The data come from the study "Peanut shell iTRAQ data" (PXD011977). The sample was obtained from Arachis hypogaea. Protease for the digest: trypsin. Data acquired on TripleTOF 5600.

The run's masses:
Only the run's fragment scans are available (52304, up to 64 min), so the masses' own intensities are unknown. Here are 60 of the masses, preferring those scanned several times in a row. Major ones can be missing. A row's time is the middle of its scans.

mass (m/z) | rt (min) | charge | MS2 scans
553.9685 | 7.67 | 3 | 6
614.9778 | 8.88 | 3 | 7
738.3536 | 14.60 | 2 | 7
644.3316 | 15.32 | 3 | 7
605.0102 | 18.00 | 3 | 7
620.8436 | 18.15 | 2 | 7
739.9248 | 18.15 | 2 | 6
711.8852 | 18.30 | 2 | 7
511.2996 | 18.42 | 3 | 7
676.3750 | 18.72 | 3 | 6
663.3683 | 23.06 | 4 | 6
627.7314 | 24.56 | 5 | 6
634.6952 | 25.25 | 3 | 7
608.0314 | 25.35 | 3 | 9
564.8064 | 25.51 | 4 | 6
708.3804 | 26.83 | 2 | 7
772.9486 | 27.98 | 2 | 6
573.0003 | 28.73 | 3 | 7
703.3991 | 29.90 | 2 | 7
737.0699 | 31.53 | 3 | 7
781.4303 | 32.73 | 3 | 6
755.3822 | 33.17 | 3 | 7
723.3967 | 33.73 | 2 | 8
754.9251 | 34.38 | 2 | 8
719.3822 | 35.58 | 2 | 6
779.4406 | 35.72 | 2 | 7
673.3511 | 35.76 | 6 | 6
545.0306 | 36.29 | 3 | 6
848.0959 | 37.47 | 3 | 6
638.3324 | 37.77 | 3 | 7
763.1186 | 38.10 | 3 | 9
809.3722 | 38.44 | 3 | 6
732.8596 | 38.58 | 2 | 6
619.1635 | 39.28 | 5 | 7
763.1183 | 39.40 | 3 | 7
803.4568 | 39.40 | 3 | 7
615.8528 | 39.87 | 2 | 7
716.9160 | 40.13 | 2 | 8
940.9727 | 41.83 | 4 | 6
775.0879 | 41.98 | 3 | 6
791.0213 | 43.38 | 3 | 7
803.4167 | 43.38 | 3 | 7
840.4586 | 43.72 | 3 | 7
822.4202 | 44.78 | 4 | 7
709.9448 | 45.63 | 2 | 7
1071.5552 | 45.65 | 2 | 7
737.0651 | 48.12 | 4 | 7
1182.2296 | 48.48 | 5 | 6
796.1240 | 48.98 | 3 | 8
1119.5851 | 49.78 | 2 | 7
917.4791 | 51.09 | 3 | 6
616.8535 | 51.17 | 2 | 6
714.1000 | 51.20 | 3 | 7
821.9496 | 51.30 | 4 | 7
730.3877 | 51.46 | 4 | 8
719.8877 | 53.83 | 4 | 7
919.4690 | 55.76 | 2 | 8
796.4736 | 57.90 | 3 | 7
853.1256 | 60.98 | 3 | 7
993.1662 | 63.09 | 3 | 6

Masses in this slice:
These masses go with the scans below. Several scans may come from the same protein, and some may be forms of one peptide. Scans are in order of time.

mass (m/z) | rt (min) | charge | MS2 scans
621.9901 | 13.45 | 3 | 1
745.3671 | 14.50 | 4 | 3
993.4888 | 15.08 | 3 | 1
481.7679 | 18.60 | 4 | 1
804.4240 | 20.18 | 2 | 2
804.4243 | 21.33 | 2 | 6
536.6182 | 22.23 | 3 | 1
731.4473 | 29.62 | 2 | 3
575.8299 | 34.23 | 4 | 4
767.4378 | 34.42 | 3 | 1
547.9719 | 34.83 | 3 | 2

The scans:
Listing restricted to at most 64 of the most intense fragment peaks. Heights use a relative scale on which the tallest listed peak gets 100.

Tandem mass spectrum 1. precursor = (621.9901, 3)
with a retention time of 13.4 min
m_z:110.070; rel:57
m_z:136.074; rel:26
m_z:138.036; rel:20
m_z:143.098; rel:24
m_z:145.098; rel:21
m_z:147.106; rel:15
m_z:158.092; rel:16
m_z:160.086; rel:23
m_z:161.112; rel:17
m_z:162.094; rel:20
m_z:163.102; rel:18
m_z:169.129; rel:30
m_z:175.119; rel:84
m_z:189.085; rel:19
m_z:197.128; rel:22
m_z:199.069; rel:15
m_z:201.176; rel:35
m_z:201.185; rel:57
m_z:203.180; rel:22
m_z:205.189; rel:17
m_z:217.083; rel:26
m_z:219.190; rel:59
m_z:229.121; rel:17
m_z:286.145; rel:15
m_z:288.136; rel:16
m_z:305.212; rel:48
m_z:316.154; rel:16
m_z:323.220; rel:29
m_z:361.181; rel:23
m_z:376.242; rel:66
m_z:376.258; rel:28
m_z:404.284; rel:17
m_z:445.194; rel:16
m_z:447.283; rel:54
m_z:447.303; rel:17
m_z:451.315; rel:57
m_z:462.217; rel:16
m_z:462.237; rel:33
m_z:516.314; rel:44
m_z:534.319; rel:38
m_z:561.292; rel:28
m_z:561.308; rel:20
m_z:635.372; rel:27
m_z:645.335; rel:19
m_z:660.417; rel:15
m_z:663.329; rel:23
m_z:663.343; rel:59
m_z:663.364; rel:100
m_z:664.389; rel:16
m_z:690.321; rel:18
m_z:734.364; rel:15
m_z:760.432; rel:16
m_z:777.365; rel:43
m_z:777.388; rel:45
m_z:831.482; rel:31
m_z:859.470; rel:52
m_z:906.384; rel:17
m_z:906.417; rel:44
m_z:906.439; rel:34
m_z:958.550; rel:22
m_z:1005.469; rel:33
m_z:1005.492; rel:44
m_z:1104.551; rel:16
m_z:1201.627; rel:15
Marked peaks:
m/z 158.09: y1-NH3+
m/z 175.12: y1+
m/z 305.21: whole tag
m/z 361.18: y3+
m/z 376.24: b1+
m/z 445.19: y8-NH3++
m/z 447.28: b2+
m/z 462.24: y4+
m/z 516.31: b3-H2O+
m/z 534.32: b3+
m/z 561.29: y5+
m/z 663.36: b4+
m/z 777.37: y7+
m/z 831.48: a6+
m/z 859.47: b6+
m/z 906.42: y8+
m/z 958.55: b7+
m/z 1005.49: y9+
m/z 1104.55: y10+
m/z 1201.63: y11+
Best hit: (itraq8)-AASEPVVESEVTADR [99%]
Protein: Ribonuclease (Ahy_A03g012327, A0A445DT66)

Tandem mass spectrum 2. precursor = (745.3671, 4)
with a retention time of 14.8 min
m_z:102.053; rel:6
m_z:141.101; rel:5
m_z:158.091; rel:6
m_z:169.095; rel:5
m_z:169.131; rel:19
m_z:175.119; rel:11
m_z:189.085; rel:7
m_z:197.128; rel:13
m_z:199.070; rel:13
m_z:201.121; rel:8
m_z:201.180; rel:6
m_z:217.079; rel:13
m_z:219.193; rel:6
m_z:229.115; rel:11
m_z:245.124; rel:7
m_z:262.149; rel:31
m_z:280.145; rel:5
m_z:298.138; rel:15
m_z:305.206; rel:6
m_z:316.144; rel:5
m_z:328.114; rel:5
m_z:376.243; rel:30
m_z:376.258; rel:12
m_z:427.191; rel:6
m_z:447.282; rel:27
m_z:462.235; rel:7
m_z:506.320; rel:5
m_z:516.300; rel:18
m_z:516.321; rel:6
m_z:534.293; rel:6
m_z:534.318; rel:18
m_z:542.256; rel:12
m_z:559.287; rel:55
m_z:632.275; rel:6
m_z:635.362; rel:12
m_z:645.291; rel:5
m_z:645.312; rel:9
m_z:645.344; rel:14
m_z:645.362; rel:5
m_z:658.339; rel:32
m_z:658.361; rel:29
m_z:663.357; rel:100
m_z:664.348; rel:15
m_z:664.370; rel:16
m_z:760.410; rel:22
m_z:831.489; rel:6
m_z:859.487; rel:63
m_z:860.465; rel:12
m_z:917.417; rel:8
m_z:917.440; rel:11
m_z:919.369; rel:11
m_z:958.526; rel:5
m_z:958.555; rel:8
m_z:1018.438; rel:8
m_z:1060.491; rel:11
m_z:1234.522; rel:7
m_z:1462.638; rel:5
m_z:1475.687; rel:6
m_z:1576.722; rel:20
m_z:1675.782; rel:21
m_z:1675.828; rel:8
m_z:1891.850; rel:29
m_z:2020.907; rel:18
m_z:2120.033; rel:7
Relative to scan 1, the neutral mass is about 1114.49 Da heavier. Recurring here: scan 1's b1+, b2+, b3+, b4+, b6+, b7+ and y1+. Shifted by that mass: that scan's y3+ to 1475.69 (y14+ here), y4+ to 1576.72 (y15+ here), y5+ to 1675.78 (y16+ here), y7+ to 1891.85 (y18+ here), y8+ to 2020.91 (y19+ here).
Marked peaks:
m/z 158.09: y1-NH3+
m/z 175.12: y1+
m/z 197.13: int PV
m/z 245.12: y2-NH3+
m/z 262.15: y2+
m/z 280.15: y5++
m/z 298.14: int PAE
m/z 376.24: b1+
m/z 447.28: b2+
m/z 462.24: y4+
m/z 506.32: a3+
m/z 516.30: b3-H2O+
m/z 534.32: b3+
m/z 542.26: y5-NH3+
m/z 559.29: y5+
m/z 635.36: a4+
m/z 645.31: y12++
m/z 645.34: b4-H2O+
m/z 658.36: y6+
m/z 663.36: b4+
m/z 760.41: b5+
m/z 831.49: a6+
m/z 859.49: b6+
m/z 917.44: y9+
m/z 958.56: b7+
m/z 1060.49: y20++
m/z 1475.69: y14+
m/z 1576.72: y15+
m/z 1675.78: y16+
m/z 1891.85: y18+
m/z 2020.91: y19+
Best hit: (itraq8)-AASEPVVESEVTADRTDSGDVPAESR [99%]
Protein: Ribonuclease (Ahy_A03g012327, A0A445DT66)

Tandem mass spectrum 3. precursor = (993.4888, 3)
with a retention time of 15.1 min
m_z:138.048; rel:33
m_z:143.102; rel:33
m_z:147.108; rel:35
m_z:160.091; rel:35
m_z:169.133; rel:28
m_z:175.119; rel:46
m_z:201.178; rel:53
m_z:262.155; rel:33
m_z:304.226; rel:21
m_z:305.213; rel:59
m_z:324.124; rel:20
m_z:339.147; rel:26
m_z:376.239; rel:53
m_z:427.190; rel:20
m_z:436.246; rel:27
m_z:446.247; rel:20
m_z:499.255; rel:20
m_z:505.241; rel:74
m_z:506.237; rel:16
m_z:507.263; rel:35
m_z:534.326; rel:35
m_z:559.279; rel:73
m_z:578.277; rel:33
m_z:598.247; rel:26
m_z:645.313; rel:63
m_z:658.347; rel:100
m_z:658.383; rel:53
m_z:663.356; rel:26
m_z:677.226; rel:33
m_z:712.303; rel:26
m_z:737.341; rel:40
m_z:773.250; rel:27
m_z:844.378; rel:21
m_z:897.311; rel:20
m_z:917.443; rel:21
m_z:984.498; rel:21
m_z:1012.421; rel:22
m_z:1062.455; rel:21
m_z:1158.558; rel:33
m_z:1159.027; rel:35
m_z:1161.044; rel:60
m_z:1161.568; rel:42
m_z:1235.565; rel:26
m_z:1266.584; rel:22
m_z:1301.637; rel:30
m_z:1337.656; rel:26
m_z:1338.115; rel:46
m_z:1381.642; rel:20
Same neutral mass as scan 2, in a different charge state and at about the same time. Recurring here: scan 2's b3+, b4+, y1+, y2+, y5+, y6+, y9+ and y12++.
Marked peaks:
m/z 175.12: y1+
m/z 262.16: y2+
m/z 305.21: whole tag
m/z 534.33: b3+
m/z 559.28: y5+
m/z 645.31: y12++
m/z 658.35: y6+
m/z 663.36: b4+
m/z 917.44: y9+
m/z 1158.56: y22++
m/z 1161.04: b20++
m/z 1266.58: y24++
Best hit: (itraq8)-AASEPVVESEVTADRTDSGDVPAESR [90%]
Protein: Ribonuclease (Ahy_A03g012327, A0A445DT66)

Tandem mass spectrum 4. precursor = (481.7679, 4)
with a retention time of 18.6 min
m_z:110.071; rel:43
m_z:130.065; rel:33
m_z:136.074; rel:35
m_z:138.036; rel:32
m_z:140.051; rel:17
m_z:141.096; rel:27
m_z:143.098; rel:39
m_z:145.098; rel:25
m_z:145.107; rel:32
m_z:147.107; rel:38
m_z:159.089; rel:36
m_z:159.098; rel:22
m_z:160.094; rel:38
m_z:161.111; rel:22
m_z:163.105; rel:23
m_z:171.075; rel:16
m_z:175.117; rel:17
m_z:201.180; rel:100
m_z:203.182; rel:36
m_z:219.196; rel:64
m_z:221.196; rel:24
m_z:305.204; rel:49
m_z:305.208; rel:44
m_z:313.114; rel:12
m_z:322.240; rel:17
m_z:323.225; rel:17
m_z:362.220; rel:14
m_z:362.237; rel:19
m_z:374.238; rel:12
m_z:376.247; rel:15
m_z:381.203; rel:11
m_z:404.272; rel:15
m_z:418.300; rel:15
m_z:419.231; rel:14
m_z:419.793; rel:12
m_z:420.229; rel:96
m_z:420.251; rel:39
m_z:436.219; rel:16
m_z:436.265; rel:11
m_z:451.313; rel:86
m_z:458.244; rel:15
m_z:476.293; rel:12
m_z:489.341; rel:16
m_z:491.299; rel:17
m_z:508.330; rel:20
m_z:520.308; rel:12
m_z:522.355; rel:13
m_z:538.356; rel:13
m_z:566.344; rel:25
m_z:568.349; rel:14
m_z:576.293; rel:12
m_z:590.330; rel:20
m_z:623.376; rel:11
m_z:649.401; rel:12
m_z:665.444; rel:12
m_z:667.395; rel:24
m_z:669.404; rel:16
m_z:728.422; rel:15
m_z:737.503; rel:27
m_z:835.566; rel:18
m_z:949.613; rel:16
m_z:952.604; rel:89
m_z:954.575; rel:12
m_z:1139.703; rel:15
Marked peaks: no assignments
Best hit: not identified

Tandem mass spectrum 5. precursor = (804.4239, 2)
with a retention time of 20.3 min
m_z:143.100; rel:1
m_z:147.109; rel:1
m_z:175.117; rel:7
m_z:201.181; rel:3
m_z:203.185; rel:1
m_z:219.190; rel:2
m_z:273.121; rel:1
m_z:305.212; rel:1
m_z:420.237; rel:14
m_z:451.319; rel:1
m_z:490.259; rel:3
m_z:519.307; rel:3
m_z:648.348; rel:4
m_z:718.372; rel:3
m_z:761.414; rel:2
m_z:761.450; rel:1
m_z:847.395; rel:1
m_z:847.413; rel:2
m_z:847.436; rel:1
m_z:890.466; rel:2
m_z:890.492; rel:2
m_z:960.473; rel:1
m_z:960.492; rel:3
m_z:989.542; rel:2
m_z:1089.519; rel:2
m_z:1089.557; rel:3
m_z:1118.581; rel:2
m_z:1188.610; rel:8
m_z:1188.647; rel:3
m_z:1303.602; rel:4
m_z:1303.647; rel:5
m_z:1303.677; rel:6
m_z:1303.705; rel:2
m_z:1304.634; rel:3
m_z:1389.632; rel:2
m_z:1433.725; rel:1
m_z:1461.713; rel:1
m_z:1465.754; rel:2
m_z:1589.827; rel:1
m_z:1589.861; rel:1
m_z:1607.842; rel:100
Marked peaks:
m/z 175.12: y1+
m/z 273.12: y2-NH3+
m/z 305.21: whole tag
m/z 420.24: b1+
m/z 490.26: y4+
m/z 519.31: b2+
m/z 648.35: b3+
m/z 718.37: y6+
m/z 847.41: y7+
m/z 890.47: b5+
m/z 960.49: y8+
m/z 989.54: b6+
m/z 1118.58: b7+
m/z 1188.61: y10+
m/z 1433.73: b10+
m/z 1607.84: prec+
Best hit: (itraq8)-DVEIEVETVDR [99%]
Protein: Ribonuclease (Ahy_A03g012327, A0A445DT66)

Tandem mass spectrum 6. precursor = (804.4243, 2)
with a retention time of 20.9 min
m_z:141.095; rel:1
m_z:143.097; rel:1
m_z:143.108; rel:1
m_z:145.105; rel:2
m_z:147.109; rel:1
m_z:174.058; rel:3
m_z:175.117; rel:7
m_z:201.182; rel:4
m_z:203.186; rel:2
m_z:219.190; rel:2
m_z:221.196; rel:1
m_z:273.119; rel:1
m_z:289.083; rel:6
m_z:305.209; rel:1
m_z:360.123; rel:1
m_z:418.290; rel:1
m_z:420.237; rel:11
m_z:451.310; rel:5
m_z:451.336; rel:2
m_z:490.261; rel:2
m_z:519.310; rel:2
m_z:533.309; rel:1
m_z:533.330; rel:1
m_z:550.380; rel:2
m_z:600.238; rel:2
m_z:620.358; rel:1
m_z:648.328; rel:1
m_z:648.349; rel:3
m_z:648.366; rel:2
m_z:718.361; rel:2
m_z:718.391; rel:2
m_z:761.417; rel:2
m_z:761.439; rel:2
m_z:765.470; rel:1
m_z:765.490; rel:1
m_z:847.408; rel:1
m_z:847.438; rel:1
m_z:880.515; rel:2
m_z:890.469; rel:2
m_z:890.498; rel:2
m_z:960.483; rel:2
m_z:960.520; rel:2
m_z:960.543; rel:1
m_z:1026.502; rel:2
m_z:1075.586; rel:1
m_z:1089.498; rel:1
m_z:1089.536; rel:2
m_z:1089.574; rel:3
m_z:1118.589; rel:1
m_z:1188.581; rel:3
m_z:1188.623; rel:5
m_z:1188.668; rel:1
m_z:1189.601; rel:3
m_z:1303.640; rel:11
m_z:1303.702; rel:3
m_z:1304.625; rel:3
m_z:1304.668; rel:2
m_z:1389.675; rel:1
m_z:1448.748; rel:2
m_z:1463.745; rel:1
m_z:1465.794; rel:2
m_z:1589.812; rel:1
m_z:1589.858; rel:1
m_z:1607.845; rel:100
Same precursor as scan 5. Shared peaks include that scan's b5+, b7+, y1+, y4+, y6+, y7+, y8+ and y10+.
Marked peaks:
m/z 175.12: y1+
m/z 273.12: y2-NH3+
m/z 305.21: whole tag
m/z 420.24: b1+
m/z 490.26: y4+
m/z 519.31: b2+
m/z 620.36: a3+
m/z 648.35: b3+
m/z 718.36: y6+
m/z 761.44: b4+
m/z 847.41: y7+
m/z 890.47: b5+
m/z 960.48: y8+
m/z 1089.54: y9+
m/z 1118.59: b7+
m/z 1188.62: y10+
m/z 1607.85: prec+
Best hit: (itraq8)-DVEIEVETVDR [99%]
Protein: Ribonuclease (Ahy_A03g012327, A0A445DT66)

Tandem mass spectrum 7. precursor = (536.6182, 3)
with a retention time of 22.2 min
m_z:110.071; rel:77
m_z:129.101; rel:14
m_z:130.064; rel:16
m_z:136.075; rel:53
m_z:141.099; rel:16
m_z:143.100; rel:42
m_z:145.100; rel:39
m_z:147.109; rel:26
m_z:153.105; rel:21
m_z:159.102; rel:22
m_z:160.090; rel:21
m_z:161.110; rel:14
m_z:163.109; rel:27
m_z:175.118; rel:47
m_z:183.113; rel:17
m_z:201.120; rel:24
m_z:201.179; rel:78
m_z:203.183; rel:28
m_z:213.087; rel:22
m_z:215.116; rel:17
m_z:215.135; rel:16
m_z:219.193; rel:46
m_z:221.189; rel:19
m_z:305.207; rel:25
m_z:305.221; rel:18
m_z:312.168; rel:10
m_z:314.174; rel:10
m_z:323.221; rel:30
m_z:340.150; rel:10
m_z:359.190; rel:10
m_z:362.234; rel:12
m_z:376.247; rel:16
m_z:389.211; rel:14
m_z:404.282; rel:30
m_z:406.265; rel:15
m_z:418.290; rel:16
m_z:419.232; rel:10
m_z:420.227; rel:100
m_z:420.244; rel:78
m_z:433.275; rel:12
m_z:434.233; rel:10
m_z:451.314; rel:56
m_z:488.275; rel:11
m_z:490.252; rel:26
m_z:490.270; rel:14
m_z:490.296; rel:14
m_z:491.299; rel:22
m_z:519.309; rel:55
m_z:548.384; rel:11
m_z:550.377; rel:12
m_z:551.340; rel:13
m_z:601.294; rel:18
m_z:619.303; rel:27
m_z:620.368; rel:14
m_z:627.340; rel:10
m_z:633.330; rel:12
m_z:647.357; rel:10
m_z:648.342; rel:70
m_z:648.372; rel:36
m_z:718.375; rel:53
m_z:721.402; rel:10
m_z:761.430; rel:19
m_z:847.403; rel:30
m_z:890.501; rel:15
Same neutral mass as scan 5, at another charge, but 2 min later. Shared peaks include that scan's b1+, b2+, b3+, y1+, y4+, y6+ and y7+.
Marked peaks:
m/z 175.12: y1+
m/z 389.21: y3+
m/z 420.24: b1+
m/z 490.27: y4+
m/z 519.31: b2+
m/z 601.29: y5-H2O+
m/z 619.30: y5+
m/z 648.34: b3+
m/z 718.38: y6+
m/z 761.43: b4+
m/z 847.40: y7+
Best hit: (itraq8)-DVEIEVETVDR [99%]
Protein: Ribonuclease (Ahy_A03g012327, A0A445DT66)

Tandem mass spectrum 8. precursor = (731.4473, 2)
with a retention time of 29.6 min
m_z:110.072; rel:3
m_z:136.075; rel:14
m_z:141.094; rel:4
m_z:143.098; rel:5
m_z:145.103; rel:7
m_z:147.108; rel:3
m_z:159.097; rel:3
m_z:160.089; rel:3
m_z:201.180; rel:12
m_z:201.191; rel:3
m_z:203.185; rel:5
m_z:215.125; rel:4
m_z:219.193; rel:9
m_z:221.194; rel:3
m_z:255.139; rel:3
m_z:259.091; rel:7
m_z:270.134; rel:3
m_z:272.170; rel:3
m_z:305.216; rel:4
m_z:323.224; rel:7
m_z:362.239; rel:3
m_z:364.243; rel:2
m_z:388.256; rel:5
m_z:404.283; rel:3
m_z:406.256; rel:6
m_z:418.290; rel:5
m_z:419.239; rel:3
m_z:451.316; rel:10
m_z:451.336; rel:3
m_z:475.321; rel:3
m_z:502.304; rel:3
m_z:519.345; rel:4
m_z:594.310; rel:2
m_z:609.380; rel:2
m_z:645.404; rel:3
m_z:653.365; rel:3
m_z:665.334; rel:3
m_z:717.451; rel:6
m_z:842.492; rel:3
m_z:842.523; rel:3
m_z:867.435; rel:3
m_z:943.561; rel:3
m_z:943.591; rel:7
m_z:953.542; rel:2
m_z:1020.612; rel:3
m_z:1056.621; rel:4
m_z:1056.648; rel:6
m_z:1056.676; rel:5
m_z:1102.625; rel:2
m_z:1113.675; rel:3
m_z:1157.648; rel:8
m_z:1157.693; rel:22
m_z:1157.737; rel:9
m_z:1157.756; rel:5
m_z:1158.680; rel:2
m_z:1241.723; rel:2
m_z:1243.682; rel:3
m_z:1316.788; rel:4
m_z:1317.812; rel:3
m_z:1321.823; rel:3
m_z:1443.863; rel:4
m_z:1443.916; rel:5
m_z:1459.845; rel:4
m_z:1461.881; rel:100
Marked peaks:
m/z 272.17: y2+
m/z 305.22: whole tag
m/z 406.26: b1+
m/z 519.35: b2+
m/z 842.52: y8+
m/z 943.56: y9+
m/z 1020.61: b7+
m/z 1056.65: y10+
Best hit: (itraq8)-TITLSSLVAPR [90%]
Protein: Ribonuclease (Ahy_A03g012327, A0A445DT66)

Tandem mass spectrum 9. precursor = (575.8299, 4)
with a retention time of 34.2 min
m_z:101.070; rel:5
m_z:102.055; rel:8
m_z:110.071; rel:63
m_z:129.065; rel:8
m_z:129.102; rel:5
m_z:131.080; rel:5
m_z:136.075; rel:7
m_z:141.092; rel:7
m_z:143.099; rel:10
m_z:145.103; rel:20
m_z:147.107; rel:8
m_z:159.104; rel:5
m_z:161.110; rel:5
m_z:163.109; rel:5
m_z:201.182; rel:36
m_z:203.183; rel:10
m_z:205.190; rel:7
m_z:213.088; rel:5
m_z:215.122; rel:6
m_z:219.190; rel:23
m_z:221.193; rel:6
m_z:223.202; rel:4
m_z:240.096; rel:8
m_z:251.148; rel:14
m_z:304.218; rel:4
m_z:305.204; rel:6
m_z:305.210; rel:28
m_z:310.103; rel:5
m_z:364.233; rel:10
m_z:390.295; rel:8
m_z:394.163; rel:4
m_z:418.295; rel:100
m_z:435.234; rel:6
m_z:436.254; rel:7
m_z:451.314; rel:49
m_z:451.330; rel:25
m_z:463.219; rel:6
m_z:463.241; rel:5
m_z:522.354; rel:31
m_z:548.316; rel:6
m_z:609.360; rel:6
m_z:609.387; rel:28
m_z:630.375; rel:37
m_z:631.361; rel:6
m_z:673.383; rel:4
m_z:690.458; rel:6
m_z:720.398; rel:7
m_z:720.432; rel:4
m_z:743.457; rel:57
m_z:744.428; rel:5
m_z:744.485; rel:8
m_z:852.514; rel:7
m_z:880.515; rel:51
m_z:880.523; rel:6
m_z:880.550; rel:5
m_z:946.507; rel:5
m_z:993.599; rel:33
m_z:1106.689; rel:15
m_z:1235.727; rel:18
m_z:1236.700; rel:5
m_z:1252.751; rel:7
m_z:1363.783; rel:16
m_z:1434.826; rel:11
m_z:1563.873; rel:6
Marked peaks:
m/z 101.07: Q immonium
m/z 102.06: E immonium
m/z 110.07: H immonium
m/z 213.09: int PD
m/z 251.15: int LH
m/z 305.21: whole tag
m/z 364.23: int LHL
m/z 390.30: a1+
m/z 418.30: b1+
m/z 451.31: y1+
m/z 522.35: y2+
m/z 609.36: b8-H2O++
m/z 609.39: y3+
m/z 630.38: b3+
m/z 673.38: b9-H2O++
m/z 743.46: b4+
m/z 880.52: b5+
m/z 993.60: b6+
m/z 1106.69: b7+
m/z 1235.73: b8+
m/z 1363.78: b9+
m/z 1434.83: b10+
m/z 1563.87: b11+
Best hit: (itraq8)-IPDLHLLEQAEQSAK(itraq8) [99%]
Protein: Ribonuclease (Ahy_A03g012327, A0A445DT66)

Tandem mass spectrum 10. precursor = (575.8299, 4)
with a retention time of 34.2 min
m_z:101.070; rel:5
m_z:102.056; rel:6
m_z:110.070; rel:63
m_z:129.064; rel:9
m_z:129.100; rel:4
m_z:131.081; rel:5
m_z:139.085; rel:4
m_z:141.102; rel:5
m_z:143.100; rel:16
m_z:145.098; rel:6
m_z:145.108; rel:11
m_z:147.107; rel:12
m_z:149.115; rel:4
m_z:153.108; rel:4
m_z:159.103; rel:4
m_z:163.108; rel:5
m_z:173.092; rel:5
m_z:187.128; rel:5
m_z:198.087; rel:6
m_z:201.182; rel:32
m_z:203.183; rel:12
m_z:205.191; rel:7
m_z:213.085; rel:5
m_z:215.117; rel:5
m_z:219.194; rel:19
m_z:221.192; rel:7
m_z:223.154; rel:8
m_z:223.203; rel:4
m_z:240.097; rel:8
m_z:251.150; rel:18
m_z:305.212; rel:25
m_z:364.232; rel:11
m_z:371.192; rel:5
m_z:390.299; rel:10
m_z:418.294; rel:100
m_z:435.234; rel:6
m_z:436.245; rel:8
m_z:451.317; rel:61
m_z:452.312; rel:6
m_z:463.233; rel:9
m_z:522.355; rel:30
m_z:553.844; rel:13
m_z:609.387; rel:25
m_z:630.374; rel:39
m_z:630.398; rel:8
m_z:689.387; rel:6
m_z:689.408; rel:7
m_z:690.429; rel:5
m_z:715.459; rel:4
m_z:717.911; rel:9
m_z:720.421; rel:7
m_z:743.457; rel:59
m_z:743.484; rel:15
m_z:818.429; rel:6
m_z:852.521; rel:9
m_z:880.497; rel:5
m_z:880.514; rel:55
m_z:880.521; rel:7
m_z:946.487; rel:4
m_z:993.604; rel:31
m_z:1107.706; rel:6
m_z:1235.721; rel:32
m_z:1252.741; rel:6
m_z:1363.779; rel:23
The same precursor as scan 9 and at about the same time. Recurring here: that scan's b4+, b5+, b6+, b8+, b9+, y1+, y2+ and y3+.
Marked peaks:
m/z 101.07: Q immonium
m/z 102.06: E immonium
m/z 110.07: H immonium
m/z 213.09: int PD
m/z 223.15: int LH-CO
m/z 251.15: int LH
m/z 305.21: whole tag
m/z 364.23: int LHL
m/z 371.19: int LEQ
m/z 390.30: a1+
m/z 418.29: b1+
m/z 451.32: y1+
m/z 522.36: y2+
m/z 553.84: b7++
m/z 609.39: y3+
m/z 630.37: b3+
m/z 715.46: a4+
m/z 717.91: b10++
m/z 720.42: y4-NH3+
m/z 743.46: b4+
m/z 852.52: a5+
m/z 880.52: b5+
m/z 993.60: b6+
m/z 1235.72: b8+
m/z 1363.78: b9+
Best hit: (itraq8)-IPDLHLLEQAEQSAK(itraq8) [99%]
Protein: Ribonuclease (Ahy_A03g012327, A0A445DT66)

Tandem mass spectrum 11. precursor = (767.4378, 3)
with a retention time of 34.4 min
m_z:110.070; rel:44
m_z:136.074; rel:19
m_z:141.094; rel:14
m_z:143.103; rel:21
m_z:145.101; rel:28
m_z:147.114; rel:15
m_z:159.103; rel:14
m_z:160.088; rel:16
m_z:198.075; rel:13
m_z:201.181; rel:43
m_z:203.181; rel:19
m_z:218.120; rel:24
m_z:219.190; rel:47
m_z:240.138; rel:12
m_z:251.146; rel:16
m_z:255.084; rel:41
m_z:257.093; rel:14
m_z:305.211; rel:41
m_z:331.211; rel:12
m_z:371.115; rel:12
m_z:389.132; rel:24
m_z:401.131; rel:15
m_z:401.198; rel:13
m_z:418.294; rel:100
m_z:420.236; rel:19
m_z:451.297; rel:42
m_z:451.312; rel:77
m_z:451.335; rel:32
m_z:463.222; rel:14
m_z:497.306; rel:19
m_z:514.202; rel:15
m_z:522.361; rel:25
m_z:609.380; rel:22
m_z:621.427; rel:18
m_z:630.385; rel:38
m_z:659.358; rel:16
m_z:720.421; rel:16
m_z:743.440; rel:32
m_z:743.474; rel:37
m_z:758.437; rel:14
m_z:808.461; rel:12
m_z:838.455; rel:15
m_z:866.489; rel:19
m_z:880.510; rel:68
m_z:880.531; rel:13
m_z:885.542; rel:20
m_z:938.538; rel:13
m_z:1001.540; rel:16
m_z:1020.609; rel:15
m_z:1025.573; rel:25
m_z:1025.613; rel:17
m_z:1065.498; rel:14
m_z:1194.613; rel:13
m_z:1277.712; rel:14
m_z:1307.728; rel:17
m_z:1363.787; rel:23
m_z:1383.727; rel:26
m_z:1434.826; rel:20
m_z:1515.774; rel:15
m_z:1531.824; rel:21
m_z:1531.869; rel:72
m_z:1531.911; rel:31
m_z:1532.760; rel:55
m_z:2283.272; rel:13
The same neutral mass as scan 9, in a different charge state and at about the same time. The peaks in common include scan 9's b3+, b4+, b5+, b9+, b10+, y1+, y2+ and y3+.
Marked peaks:
m/z 110.07: H immonium
m/z 305.21: whole tag
m/z 418.29: b1+
m/z 451.31: y1+
m/z 497.31: b6++
m/z 522.36: y2+
m/z 609.38: y3+
m/z 630.39: b3+
m/z 720.42: y4-NH3+
m/z 743.47: b4+
m/z 866.49: y5+
m/z 880.51: b5+
m/z 1194.61: y8+
m/z 1307.73: y9+
m/z 1363.79: b9+
m/z 1434.83: b10+
Best hit: (itraq8)-IPDLHLLEQAEQSAK(itraq8) [99%]
Protein: Ribonuclease (Ahy_A03g012327, A0A445DT66)

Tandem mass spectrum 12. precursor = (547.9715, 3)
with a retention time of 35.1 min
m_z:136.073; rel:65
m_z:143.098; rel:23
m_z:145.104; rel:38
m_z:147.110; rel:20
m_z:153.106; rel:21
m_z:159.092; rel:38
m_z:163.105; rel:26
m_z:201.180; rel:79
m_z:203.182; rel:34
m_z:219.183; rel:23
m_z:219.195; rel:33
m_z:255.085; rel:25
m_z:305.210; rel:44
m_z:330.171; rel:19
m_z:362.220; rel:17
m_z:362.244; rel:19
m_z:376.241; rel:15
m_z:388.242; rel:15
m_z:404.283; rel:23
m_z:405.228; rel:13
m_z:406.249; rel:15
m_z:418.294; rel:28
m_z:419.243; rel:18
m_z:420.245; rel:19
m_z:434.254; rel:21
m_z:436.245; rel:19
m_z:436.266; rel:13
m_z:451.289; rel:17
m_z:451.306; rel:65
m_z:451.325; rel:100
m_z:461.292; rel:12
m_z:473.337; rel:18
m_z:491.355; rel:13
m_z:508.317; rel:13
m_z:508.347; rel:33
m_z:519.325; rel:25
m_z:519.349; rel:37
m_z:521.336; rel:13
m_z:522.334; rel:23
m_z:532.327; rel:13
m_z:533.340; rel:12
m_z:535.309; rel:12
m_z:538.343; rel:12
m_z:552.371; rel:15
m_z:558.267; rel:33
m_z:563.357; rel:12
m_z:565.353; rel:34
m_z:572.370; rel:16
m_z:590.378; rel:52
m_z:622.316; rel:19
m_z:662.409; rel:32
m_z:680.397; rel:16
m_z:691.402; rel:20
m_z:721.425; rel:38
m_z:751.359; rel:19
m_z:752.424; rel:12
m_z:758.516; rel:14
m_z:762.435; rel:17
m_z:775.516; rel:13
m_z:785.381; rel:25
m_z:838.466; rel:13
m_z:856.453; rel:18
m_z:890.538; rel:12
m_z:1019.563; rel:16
Marked peaks:
m/z 362.22: y5++
m/z 404.28: b1+
m/z 451.33: y1+
m/z 508.35: y2+
m/z 565.35: y3+
m/z 838.47: y6+
Best hit: (itraq8)-VEDRDASGGK(itraq8) [60%]
Protein: Ribonuclease (Ahy_A03g012327, A0A445DT66), if the peptide is right

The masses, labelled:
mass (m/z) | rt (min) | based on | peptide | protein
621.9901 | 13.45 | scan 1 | (itraq8)-AASEPVVESEVTADR | Ribonuclease (A0A445DT66)
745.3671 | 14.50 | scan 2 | (itraq8)-AASEPVVESEVTADRTDSGDVPAESR | Ribonuclease (A0A445DT66)
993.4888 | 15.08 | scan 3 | (itraq8)-AASEPVVESEVTADRTDSGDVPAESR | Ribonuclease (A0A445DT66)
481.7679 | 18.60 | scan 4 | not assigned | -
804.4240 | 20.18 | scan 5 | (itraq8)-DVEIEVETVDR | Ribonuclease (A0A445DT66)
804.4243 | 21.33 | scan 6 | (itraq8)-DVEIEVETVDR | Ribonuclease (A0A445DT66)
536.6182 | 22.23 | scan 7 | (itraq8)-DVEIEVETVDR | Ribonuclease (A0A445DT66)
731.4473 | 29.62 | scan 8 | (itraq8)-TITLSSLVAPR | Ribonuclease (A0A445DT66)
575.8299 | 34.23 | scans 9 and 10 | (itraq8)-IPDLHLLEQAEQSAK(itraq8) | Ribonuclease (A0A445DT66)
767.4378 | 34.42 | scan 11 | (itraq8)-IPDLHLLEQAEQSAK(itraq8) | Ribonuclease (A0A445DT66)
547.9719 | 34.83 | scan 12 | (itraq8)-VEDRDASGGK(itraq8) (uncertain) | Ribonuclease (A0A445DT66), if the peptide is right

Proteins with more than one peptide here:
- Scans 1, 2, 3, 5, 6, 7, 8, 9, 10 and 11: 5 peptides of Ribonuclease (Ahy_A03g012327, A0A445DT66). These scans cover residues 39-49, 225-250, 639-649 and 685-699 of its 983 residues. Scan 12 may belong here too.